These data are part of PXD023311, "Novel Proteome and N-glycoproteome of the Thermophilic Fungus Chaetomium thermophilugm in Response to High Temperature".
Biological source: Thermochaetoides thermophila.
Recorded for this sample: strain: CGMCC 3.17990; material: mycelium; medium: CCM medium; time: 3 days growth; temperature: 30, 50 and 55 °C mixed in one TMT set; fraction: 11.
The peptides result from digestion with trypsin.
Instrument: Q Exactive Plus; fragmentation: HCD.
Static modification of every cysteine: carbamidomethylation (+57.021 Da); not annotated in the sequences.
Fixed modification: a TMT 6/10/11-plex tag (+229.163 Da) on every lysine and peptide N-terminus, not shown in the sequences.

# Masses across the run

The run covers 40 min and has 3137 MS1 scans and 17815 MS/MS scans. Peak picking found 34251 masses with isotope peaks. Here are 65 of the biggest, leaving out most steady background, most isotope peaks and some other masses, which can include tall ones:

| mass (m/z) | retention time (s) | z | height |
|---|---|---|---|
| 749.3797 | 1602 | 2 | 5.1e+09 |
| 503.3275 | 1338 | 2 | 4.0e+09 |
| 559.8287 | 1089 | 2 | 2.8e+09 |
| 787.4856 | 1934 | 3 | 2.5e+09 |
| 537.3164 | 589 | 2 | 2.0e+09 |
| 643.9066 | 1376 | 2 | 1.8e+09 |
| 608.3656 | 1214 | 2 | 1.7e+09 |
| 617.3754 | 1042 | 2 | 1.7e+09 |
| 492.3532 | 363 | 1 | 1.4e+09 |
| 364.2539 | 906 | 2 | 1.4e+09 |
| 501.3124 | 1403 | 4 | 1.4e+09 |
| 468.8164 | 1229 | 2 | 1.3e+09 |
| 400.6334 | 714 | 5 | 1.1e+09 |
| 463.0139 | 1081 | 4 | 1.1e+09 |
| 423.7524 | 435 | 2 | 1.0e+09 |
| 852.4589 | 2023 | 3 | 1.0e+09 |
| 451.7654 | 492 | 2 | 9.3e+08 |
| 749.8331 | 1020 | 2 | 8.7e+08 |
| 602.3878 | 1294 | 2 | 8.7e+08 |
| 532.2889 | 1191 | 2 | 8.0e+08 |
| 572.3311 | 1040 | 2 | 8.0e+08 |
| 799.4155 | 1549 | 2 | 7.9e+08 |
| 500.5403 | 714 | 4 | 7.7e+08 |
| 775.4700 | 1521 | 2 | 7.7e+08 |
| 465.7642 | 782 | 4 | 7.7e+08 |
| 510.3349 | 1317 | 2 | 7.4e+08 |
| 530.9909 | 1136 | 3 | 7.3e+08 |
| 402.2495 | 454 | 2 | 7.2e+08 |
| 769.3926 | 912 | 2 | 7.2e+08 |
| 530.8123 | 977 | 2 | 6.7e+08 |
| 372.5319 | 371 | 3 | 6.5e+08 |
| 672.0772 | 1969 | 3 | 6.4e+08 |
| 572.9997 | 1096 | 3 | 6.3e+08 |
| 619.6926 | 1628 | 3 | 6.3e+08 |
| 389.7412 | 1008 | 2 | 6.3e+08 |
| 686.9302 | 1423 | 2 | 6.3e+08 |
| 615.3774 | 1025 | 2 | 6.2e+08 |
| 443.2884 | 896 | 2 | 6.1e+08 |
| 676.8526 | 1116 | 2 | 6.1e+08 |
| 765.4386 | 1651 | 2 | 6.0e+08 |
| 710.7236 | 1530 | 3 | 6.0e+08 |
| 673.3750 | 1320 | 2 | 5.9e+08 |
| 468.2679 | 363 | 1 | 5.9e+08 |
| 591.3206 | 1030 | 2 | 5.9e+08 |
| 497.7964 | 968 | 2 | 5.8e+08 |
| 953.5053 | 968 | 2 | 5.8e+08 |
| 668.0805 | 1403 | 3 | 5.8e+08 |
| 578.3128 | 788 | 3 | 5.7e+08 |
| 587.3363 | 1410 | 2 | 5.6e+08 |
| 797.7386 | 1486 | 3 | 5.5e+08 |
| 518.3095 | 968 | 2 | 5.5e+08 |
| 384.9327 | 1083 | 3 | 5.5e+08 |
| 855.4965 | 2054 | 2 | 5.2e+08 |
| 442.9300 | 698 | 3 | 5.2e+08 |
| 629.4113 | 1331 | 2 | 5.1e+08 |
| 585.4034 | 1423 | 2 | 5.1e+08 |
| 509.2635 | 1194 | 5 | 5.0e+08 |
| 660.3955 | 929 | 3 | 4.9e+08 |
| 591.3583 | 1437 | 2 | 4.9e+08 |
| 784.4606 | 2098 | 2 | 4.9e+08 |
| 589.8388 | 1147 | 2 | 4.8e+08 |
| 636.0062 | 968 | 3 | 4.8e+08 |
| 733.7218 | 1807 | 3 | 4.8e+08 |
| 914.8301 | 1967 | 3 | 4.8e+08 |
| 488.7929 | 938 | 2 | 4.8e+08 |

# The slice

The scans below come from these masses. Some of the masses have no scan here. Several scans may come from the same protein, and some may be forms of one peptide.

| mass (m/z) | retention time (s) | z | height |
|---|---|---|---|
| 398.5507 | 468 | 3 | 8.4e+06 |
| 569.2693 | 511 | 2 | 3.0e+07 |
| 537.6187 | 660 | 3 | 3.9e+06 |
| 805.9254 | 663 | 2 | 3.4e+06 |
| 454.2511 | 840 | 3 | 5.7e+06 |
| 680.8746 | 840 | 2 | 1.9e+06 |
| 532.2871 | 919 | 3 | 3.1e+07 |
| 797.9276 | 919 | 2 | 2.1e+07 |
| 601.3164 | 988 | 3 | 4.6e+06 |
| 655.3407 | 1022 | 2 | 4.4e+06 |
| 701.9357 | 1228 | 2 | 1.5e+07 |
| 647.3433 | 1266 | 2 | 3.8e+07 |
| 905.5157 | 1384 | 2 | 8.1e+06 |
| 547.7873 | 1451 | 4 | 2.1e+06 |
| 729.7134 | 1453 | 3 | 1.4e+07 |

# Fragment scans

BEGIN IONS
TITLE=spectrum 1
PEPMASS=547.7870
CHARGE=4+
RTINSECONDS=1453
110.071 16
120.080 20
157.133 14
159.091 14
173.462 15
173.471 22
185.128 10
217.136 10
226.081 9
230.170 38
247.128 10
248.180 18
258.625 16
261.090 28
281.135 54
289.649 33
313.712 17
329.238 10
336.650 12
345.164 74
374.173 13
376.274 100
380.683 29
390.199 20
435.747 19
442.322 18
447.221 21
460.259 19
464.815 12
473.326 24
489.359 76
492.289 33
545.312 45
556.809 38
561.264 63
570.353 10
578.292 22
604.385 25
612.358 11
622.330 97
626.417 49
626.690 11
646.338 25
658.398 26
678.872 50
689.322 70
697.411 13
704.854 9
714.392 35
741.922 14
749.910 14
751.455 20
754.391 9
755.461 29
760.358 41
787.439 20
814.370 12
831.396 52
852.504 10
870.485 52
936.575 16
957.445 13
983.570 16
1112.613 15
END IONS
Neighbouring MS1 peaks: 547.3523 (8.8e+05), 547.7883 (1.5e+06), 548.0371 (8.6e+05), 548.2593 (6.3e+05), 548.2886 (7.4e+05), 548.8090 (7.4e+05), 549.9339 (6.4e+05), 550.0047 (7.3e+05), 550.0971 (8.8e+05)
Peak annotations:
376.27 → y1 +K
489.36 → y2 +L
626.42 → y3 +H
313.71 → y3(2+)
755.46 → y4 +E
870.49 → y5 +D
435.75 → y5(2+)
983.57 → y6 +I
492.29 → y6(2+)
1112.61 → y7 +E
556.81 → y7(2+)
622.33 → y8(2+) +M
678.87 → y9(2+) +I
714.39 → y10(2+) +A
749.91 → y11(2+) +A
390.20 → b1 +C
447.22 → b2 +G
561.26 → b3 +N
689.32 → b4 +Q
760.36 → b5 +A
831.40 → b6 +A
814.37 → b6-17
157.13 → int(AI-28)
185.13 → int(AI)
261.09 → int(ME)
374.17 → int(IME)
110.07 → immonium H
230.17 → tag ion
First choice: CGNQAAIMEIDEHLK at M+1
Reliability: 0.99

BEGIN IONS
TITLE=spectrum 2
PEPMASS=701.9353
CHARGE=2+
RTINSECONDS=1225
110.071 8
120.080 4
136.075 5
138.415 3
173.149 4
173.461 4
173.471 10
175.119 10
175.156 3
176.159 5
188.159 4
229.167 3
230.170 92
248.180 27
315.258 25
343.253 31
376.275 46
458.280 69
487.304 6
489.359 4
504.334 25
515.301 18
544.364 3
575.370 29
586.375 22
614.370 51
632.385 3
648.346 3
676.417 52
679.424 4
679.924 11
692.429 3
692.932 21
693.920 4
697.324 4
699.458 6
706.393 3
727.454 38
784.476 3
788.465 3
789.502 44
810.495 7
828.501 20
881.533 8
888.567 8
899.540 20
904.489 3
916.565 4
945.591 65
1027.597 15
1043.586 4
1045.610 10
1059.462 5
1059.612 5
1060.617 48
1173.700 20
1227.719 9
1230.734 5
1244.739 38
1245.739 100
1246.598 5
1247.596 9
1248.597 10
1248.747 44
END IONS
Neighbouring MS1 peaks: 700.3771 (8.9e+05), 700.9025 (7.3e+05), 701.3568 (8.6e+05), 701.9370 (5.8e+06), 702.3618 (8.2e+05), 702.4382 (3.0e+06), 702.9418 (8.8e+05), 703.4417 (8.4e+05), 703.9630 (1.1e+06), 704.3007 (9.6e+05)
Peak annotations:
376.28 → y1 +K
504.33 → y2 +Q
575.37 → y3 +A
676.42 → y4 +T
789.50 → y5 +I
888.57 → y6 +V
945.59 → y7 +G
1060.62 → y8 +N[+0.9840]
343.25 → b1 +I
458.28 → b2 +N[+0.9840]
515.30 → b3 +G
614.37 → b4 +V
727.45 → b5 +I
828.50 → b6 +T
899.54 → b7 +A
1027.60 → b8 +Q
1043.59 → y8-17
810.50 → b6-18
881.53 → b7-18
315.26 → a1
487.30 → a3
586.38 → a4
699.46 → a5
692.93 → precursor-18(2+)
230.17 → tag ion
First choice: IN[+0.9840]GVITAQK
Reliability: 0.99

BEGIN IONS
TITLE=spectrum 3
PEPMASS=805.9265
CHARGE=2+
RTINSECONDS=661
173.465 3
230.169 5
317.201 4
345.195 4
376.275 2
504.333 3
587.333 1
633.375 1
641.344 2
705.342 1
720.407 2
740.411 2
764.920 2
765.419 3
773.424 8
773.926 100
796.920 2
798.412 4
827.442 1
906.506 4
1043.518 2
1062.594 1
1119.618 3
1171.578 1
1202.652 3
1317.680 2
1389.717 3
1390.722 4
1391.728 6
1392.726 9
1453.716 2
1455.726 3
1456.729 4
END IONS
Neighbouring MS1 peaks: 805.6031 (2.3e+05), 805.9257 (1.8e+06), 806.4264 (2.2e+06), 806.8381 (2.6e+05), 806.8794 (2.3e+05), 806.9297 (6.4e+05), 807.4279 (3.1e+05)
Peak annotations:
376.28 → y1 +K
504.33 → y2 +Q
633.38 → y3 +E
720.41 → y4 +S
906.51 → y6 +VS
1062.59 → y8 +GV
1119.62 → y9 +G
345.20 → b1 +D
705.34 → b5
1202.65 → y10-64
641.34 → b5-64
740.41 → b6-64
827.44 → b7-64
1043.52 → b9-64
1171.58 → b10-64
317.20 → a1
773.93 → precursor-64(2+)
796.92 → precursor-18(2+)
230.17 → tag ion
First choice: DM[+15.9949]GGVVSSEQK
Reliability: 0.90

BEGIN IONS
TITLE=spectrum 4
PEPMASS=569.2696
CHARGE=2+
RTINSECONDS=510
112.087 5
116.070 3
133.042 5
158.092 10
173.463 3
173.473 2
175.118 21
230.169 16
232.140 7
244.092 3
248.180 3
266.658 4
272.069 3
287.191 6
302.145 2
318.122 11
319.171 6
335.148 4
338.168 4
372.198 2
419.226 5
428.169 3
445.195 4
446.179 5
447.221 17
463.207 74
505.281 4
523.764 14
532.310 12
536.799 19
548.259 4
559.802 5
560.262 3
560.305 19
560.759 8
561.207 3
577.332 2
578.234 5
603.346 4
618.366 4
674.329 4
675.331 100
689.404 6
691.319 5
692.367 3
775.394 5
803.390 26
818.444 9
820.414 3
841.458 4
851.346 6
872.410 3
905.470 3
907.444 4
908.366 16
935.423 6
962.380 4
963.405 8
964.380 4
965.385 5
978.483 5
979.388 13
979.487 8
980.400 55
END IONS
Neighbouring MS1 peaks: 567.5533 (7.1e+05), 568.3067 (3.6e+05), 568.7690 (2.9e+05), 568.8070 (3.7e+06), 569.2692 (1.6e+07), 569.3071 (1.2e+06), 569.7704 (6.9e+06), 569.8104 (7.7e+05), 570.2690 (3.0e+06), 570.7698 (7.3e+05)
Peak annotations:
175.12 → y1 +R
335.15 → y2 +C
463.21 → y3 +Q
578.23 → y4 +D
691.32 → y5 +I
851.35 → y6 +C
287.19 → b1 +G
447.22 → b2 +C
560.31 → b3 +I
675.33 → b4 +D
803.39 → b5 +Q
158.09 → y1-17
318.12 → y2-17
445.20 → y3-18
446.18 → y3-17
561.21 → y4-17
419.23 → a2
532.31 → a3
775.39 → a5
560.26 → precursor-18(2+)
560.76 → precursor-17(2+)
244.09 → int(DQ)
112.09 → immonium R-17
133.04 → immonium C(cam)
230.17 → tag ion
First choice: GCIDQCR
Reliability: 0.99
Probable co-eluting peptide: STSIAESGR, 2+, precursor 568.81. Ions: y2 232.14, y3 319.17, b3 505.28, b4 618.37, b5 689.40, b6 818.44, y8 820.41, b7 905.47

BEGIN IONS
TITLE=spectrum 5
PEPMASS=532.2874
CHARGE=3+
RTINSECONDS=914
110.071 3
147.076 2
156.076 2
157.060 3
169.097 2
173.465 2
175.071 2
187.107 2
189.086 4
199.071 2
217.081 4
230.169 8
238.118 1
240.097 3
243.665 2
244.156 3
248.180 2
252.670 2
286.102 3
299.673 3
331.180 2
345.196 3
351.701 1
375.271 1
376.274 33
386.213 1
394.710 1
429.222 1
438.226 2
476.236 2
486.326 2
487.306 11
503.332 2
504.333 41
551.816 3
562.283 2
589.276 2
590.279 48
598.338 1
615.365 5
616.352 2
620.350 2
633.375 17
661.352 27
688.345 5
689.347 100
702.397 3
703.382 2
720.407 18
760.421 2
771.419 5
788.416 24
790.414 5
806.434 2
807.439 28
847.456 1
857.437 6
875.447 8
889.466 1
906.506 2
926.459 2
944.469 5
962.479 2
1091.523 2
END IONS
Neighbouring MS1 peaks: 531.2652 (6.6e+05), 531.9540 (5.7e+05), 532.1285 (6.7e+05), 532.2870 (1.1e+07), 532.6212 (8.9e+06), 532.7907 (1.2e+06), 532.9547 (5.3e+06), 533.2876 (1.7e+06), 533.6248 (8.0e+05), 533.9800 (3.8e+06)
Relative to scan 3, this peptide measures about 16.00 Da lighter. Shared peaks include that scan's b1, y1, y2, y3, y4 and y6. Moved by the same mass: scan 3's b5 to 689.35.
Peak annotations:
376.27 → y1 +K
504.33 → y2 +Q
252.67 → y2(2+)
633.38 → y3 +E
720.41 → y4 +S
807.44 → y5 +S
906.51 → y6 +V
345.20 → b1 +D
476.24 → b2 +M
590.28 → b4 +GG
689.35 → b5 +V
788.42 → b6 +V
875.45 → b7 +S
962.48 → b8 +S
1091.52 → b9 +E
486.33 → y2-18
487.31 → y2-17
244.16 → y2-17(2+)
615.37 → y3-18
616.35 → y3-17
702.40 → y4-18
703.38 → y4-17
351.70 → y4-18(2+)
790.41 → y5-17
857.44 → b7-18
944.47 → b8-18
562.28 → a4
661.35 → a5
760.42 → a6
847.46 → a7
147.08 → int(SS-28)
157.06 → int(SS-18)
169.10 → int(VS-18)
175.07 → int(SS)
187.11 → int(VS)
189.09 → int(SE-28)
199.07 → int(SE-18)
217.08 → int(SE)
230.17 → tag ion
First choice: DMGGVVSSEQK
Reliability: 0.99

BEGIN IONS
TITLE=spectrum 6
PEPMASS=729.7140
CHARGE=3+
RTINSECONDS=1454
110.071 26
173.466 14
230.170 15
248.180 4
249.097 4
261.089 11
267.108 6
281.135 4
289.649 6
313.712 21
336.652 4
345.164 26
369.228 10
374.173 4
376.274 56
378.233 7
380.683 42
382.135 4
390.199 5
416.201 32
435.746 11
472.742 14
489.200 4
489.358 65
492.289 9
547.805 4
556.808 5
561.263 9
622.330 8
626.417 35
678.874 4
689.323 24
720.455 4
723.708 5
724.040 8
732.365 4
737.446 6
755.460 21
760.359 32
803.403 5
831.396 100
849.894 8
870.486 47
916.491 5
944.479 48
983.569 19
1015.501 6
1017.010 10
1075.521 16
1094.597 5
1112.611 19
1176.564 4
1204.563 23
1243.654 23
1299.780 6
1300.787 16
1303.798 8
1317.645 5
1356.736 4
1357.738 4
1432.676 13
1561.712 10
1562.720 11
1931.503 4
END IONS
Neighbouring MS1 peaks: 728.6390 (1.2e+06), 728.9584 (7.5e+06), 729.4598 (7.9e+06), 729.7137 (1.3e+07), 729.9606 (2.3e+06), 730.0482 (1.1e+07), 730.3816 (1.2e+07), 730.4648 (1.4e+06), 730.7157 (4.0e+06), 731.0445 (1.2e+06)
Peak annotations:
376.27 → y1 +K
489.36 → y2 +L
626.42 → y3 +H
313.71 → y3(2+)
755.46 → y4 +E
378.23 → y4(2+)
870.49 → y5 +D
435.75 → y5(2+)
983.57 → y6 +I
492.29 → y6(2+)
1112.61 → y7 +E
556.81 → y7(2+)
1243.65 → y8 +M
622.33 → y8(2+)
1356.74 → y9 +I
678.87 → y9(2+)
390.20 → b1 +C
561.26 → b3 +GN
689.32 → b4 +Q
760.36 → b5 +A
831.40 → b6 +A
944.48 → b7 +I
1075.52 → b8 +M
1204.56 → b9 +E
1317.65 → b10 +I
1432.68 → b11 +D
1561.71 → b12 +E
849.89 → b13(2+) +H
737.45 → y4-18
369.23 → y4-18(2+)
1094.60 → y7-18
547.81 → y7-18(2+)
732.37 → a5
803.40 → a6
916.49 → a7
1176.56 → a9
723.71 → precursor-18(3+)
724.04 → precursor-17(3+)
249.10 → int(EH-18)
261.09 → int(ME)
267.11 → int(EH)
374.17 → int(IME)
382.14 → int(DEH)
489.20 → int(MEID)
110.07 → immonium H
230.17 → tag ion
1357.74 → y9 13C
1562.72 → b12 13C
First choice: CGNQAAIMEIDEHLK
Reliability: 0.99

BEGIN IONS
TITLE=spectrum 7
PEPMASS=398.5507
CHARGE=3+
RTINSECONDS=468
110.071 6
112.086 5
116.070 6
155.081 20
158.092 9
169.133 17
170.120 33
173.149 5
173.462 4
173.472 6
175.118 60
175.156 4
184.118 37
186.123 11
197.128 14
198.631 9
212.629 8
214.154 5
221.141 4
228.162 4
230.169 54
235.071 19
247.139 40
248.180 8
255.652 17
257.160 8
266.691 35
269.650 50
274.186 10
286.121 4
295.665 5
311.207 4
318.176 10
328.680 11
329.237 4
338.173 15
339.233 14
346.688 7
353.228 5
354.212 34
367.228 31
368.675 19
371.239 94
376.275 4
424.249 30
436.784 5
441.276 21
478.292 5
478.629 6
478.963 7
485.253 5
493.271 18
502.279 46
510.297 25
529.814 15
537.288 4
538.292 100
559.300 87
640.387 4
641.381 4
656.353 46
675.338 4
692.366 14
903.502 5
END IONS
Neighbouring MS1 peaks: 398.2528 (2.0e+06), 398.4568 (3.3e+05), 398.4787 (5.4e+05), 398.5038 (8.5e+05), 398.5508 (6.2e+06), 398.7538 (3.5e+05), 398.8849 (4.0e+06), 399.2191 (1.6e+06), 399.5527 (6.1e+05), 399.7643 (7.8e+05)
Peak annotations:
175.12 → y1 +R
274.19 → y2 +V
371.24 → y3 +P
186.12 → y3(2+)
502.28 → y4 +M
559.30 → y5 +G
656.35 → y6 +P
328.68 → y6(2+)
367.23 → b1 +H
184.12 → b1(2+)
424.25 → b2 +G
212.63 → b2(2+)
538.29 → b3 +N
269.65 → b3(2+)
318.18 → b4(2+) +P
692.37 → b5 +G
346.69 → b5(2+)
158.09 → y1-17
257.16 → y2-17
353.23 → y3-18
354.21 → y3-17
485.25 → y4-17
675.34 → b5-17
338.17 → b5-17(2+)
339.23 → a1
510.30 → a3
155.08 → int(PG)
169.13 → int(PV-28)
197.13 → int(PV)
286.12 → int(PGM)
110.07 → immonium H
112.09 → immonium R-17
230.17 → tag ion
First choice: HGNPGMPVR
Reliability: 0.99

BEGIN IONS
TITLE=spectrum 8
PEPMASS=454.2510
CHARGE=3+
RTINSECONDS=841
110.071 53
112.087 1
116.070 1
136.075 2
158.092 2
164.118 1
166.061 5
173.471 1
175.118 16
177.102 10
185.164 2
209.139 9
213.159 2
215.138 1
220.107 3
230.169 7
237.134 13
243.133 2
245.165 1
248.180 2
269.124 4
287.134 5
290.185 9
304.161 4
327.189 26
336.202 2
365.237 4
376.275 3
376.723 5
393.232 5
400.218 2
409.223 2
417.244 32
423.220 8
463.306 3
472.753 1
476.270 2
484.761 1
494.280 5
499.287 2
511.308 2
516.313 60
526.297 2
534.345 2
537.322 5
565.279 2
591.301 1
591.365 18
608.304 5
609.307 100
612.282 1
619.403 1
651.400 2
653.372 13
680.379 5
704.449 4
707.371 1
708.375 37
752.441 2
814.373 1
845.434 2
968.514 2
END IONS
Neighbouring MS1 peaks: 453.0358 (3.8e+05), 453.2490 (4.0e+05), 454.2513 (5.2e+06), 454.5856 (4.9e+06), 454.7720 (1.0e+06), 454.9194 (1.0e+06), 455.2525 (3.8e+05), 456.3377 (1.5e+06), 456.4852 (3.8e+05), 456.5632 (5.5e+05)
Peak annotations:
175.12 → y1 +R
304.16 → y2 +E
417.24 → y3 +I
516.31 → y4 +V
653.37 → y5 +H
327.19 → y5(2+)
752.44 → y6 +V
376.72 → y6(2+)
968.51 → y8 +TD
484.76 → y8(2+)
393.23 → b1 +Y
494.28 → b2 +T
609.31 → b3 +D
708.38 → b4 +V
845.43 → b5 +H
423.22 → b5(2+)
472.75 → b6(2+) +V
158.09 → y1-17
287.13 → y2-17
400.22 → y3-17
499.29 → y4-17
476.27 → b2-18
591.30 → b3-18
365.24 → a1
680.38 → a4
185.16 → int(VI-28)
209.14 → int(VH-28)
213.16 → int(VI)
215.14 → int(IE-28)
237.13 → int(VH)
243.13 → int(IE)
336.20 → int(VHV)
110.07 → immonium H
112.09 → immonium R-17
136.08 → immonium Y
230.17 → tag ion
First choice: YTDVHVIER
Reliability: 0.99

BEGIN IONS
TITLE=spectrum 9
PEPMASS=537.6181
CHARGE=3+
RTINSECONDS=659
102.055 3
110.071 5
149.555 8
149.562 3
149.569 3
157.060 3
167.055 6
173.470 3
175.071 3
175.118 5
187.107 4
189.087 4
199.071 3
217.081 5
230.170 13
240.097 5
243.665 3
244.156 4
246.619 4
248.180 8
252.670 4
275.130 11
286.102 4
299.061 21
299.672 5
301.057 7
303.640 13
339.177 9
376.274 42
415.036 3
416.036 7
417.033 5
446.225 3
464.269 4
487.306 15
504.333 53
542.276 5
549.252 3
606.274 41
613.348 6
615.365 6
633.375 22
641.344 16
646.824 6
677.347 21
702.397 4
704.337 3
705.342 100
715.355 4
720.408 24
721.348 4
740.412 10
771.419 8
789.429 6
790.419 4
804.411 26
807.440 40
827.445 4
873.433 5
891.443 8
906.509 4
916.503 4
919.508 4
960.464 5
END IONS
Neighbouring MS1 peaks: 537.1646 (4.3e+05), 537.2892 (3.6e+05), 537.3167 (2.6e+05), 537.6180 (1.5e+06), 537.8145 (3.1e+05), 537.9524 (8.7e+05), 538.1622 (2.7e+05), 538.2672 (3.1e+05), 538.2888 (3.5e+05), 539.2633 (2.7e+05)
The same neutral mass as scan 3, at another charge and at about the same time. Shared peaks include that scan's b5, y1, y2, y3, y4 and y6.
Peak annotations:
376.27 → y1 +K
504.33 → y2 +Q
252.67 → y2(2+)
633.38 → y3 +E
720.41 → y4 +S
807.44 → y5 +S
906.51 → y6 +V
549.25 → b3 +DM[+15.9949]G
606.27 → b4 +G
705.34 → b5 +V
804.41 → b6 +V
891.44 → b7 +S
487.31 → y2-17
244.16 → y2-17(2+)
615.37 → y3-18
702.40 → y4-18
789.43 → y5-18
790.42 → y5-17
542.28 → b4-64
641.34 → b5-64
740.41 → b6-64
827.45 → b7-64
873.43 → b7-18
960.46 → b8-18
677.35 → a5
157.06 → int(SS-18)
175.07 → int(SS)
187.11 → int(VS)
189.09 → int(SE-28)
199.07 → int(SE-18)
217.08 → int(SE)
102.06 → immonium E
230.17 → tag ion
First choice: DM[+15.9949]GGVVSSEQK
Reliability: 0.99

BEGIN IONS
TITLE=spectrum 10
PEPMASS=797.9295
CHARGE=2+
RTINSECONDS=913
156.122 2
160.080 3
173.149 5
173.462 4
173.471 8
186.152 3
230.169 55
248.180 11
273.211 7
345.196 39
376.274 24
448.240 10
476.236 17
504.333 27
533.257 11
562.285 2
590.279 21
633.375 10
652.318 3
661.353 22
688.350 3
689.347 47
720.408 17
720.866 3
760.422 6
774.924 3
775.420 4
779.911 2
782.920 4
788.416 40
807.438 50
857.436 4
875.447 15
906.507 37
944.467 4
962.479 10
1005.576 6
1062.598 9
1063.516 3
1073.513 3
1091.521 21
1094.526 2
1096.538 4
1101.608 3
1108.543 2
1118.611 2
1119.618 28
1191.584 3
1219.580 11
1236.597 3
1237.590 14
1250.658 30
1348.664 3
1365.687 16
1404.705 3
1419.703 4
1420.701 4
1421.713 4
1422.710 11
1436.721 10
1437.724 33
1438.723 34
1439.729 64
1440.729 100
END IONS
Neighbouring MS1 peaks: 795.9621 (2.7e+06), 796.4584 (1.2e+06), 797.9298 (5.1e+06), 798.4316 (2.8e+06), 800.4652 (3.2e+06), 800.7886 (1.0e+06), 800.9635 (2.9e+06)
Same neutral mass as scan 5, at another charge and at about the same time. The peaks in common include scan 5's b8, b9, y1, y2, y3, y4, y5 and y6.
Peak annotations:
376.27 → y1 +K
504.33 → y2 +Q
633.38 → y3 +E
720.41 → y4 +S
807.44 → y5 +S
906.51 → y6 +V
1005.58 → y7 +V
1062.60 → y8 +G
1119.62 → y9 +G
1250.66 → y10 +M
345.20 → b1 +D
476.24 → b2 +M
533.26 → b3 +G
590.28 → b4 +G
689.35 → b5 +V
788.42 → b6 +V
875.45 → b7 +S
962.48 → b8 +S
1091.52 → b9 +E
1219.58 → b10 +Q
1101.61 → y9-18
857.44 → b7-18
944.47 → b8-18
1073.51 → b9-18
448.24 → a2
562.29 → a4
661.35 → a5
760.42 → a6
1191.58 → a10
230.17 → tag ion
First choice: DMGGVVSSEQK
Reliability: 0.99

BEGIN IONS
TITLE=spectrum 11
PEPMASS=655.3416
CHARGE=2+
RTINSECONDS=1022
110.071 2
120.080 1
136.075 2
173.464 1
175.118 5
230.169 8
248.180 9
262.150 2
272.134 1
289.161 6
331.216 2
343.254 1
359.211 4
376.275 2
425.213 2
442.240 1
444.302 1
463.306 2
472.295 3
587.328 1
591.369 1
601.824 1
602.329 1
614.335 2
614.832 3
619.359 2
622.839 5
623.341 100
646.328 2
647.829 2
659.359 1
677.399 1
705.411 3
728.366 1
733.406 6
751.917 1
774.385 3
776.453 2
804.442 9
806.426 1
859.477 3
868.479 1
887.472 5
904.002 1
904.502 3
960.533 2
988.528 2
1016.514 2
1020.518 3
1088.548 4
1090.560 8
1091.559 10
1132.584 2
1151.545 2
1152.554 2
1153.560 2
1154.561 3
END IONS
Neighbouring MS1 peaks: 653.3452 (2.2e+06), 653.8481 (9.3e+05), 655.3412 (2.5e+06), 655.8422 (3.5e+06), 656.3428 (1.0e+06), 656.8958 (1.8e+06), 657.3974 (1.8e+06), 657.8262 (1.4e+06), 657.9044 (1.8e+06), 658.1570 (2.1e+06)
Peak annotations:
175.12 → y1 +R
359.21 → b1 +E
472.30 → b2 +I
619.36 → b3 +F
733.41 → b4 +N
804.44 → b5 +A
988.53 → b7 +PS
442.24 → y4-64
774.39 → y7-64
887.47 → y8-64
331.22 → a1
444.30 → a2
591.37 → a3
705.41 → a4
960.53 → a7
623.34 → precursor-64(2+)
120.08 → immonium F
230.17 → tag ion
First choice: EIFNAPSM[+15.9949]R
Reliability: 0.90

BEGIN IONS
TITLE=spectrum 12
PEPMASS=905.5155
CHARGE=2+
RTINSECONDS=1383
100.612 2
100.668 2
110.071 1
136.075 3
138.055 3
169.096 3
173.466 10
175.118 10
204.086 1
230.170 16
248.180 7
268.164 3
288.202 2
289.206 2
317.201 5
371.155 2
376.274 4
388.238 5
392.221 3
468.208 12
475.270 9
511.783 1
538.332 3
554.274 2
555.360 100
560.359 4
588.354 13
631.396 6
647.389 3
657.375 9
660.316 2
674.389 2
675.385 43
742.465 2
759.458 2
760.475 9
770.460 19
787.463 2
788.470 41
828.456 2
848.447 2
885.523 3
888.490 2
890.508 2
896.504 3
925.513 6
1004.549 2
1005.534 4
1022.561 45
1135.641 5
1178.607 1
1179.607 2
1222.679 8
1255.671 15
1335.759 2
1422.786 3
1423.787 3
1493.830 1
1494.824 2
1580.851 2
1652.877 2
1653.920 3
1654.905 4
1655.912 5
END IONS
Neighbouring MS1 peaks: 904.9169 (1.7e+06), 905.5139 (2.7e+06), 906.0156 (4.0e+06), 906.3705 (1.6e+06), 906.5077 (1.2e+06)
Peak annotations:
175.12 → y1 +R
288.20 → y2 +I
555.36 → y5 +PAV
828.46 → y8 +GTD
925.51 → y9 +P
1022.56 → y10 +P
511.78 → y10(2+)
1135.64 → y11 +L
1222.68 → y12 +S
1335.76 → y13 +L
1422.79 → y14 +S
1493.83 → y15 +A
317.20 → b1 +S
388.24 → b2 +A
475.27 → b3 +S
588.35 → b4 +L
675.39 → b5 +S
788.47 → b6 +L
885.52 → b7 +P
1255.67 → b11
538.33 → y5-17
1004.55 → y10-18
1005.53 → y10-17
657.38 → b5-18
770.46 → b6-18
289.21 → a1
560.36 → a4
647.39 → a5
760.48 → a6
896.50 → precursor-18(2+)
169.10 → int(PA)
268.16 → int(PAV)
371.16 → int(PGTD)
468.21 → int(PPGTD)
230.17 → tag ion
1423.79 → y14 13C
1494.82 → y15 13C
First choice: SASLSLPPGTDPAVIR
Reliability: 0.99

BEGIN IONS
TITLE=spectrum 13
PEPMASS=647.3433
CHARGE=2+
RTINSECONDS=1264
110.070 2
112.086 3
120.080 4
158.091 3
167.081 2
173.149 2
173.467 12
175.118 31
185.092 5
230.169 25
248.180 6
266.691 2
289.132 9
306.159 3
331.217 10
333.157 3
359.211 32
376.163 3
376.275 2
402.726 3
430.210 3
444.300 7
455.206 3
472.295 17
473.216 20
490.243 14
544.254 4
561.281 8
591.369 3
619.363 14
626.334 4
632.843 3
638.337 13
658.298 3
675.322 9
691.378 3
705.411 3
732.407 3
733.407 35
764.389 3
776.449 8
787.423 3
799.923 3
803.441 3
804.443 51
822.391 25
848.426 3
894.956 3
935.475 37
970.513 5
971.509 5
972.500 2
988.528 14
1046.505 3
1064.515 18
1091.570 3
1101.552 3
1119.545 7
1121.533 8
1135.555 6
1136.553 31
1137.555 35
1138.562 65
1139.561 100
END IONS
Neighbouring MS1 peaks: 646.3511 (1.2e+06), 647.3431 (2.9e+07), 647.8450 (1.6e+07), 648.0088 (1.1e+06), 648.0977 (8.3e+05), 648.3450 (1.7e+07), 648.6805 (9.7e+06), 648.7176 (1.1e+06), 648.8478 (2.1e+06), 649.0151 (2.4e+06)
Relative to scan 11, the neutral mass is about 16.00 Da lighter. The peaks in common include scan 11's b1, b2, b3, b4, b5, b7 and y1.
Peak annotations:
175.12 → y1 +R
306.16 → y2 +M
490.24 → y4 +PS
561.28 → y5 +A
675.32 → y6 +N
822.39 → y7 +F
935.48 → y8 +I
359.21 → b1 +E
472.30 → b2 +I
619.36 → b3 +F
733.41 → b4 +N
804.44 → b5 +A
988.53 → b7 +PS
158.09 → y1-17
289.13 → y2-17
376.16 → y3-17
473.22 → y4-17
544.25 → y5-17
658.30 → y6-17
787.42 → b5-17
970.51 → b7-18
971.51 → b7-17
1101.55 → b8-18
331.22 → a1
444.30 → a2
591.37 → a3
705.41 → a4
776.45 → a5
638.34 → precursor-18(2+)
167.08 → int(PS-18)
185.09 → int(PS)
333.16 → int(FNA)
430.21 → int(FNAP)
112.09 → immonium R-17
120.08 → immonium F
230.17 → tag ion
First choice: EIFNAPSMR
Reliability: 0.99

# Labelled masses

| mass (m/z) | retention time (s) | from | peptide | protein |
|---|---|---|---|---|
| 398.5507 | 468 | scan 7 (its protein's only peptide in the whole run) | HGNPGMPVR | Alpha/beta hydrolase fold-3 domain-containing protein (G0S2V0) (rests on one peptide) |
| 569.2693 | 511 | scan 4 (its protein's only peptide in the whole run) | GCIDQCR | Defective in cullin neddylation protein (G0SFU8) (rests on one peptide) |
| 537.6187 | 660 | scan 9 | DM[+15.9949]GGVVSSEQK | Uncharacterized protein (G0SAW6) |
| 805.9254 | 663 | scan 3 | DM[+15.9949]GGVVSSEQK | Uncharacterized protein (G0SAW6) |
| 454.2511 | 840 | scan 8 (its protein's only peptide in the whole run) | YTDVHVIER | 116 kDa u5 small nuclear ribonucleoprotein component-like protein (G0SBV2) (rests on one peptide) |
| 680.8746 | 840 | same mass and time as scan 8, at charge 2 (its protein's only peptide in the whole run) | YTDVHVIER | 116 kDa u5 small nuclear ribonucleoprotein component-like protein (G0SBV2) (rests on one peptide) |
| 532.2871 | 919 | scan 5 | DMGGVVSSEQK | Uncharacterized protein (G0SAW6) |
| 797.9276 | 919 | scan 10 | DMGGVVSSEQK | Uncharacterized protein (G0SAW6) |
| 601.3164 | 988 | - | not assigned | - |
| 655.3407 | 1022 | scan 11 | EIFNAPSM[+15.9949]R | Uncharacterized protein (G0SAW6) |
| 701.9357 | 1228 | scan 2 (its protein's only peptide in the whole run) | IN[+0.9840]GVITAQK | ATP phosphoribosyltransferase (G0SET9) (rests on one peptide) |
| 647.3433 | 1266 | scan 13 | EIFNAPSMR | Uncharacterized protein (G0SAW6) |
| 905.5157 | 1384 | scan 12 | SASLSLPPGTDPAVIR | Uncharacterized protein (G0SAW6) |
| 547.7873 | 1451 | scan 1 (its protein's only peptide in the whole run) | CGNQAAIMEIDEHLK at M+1 | Serine/threonine-protein phosphatase (G0S6E6) (rests on one peptide) |
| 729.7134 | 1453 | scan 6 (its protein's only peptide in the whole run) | CGNQAAIMEIDEHLK | Serine/threonine-protein phosphatase (G0S6E6) (rests on one peptide) |

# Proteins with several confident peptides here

- Scans 3, 5, 9, 10, 11, 12 and 13: 3 peptides of Uncharacterized protein (CTHT_0048040, G0SAW6, Chaetomium thermophilum). These scans cover residues 436-451, 531-539 and 584-594 of its 651 residues.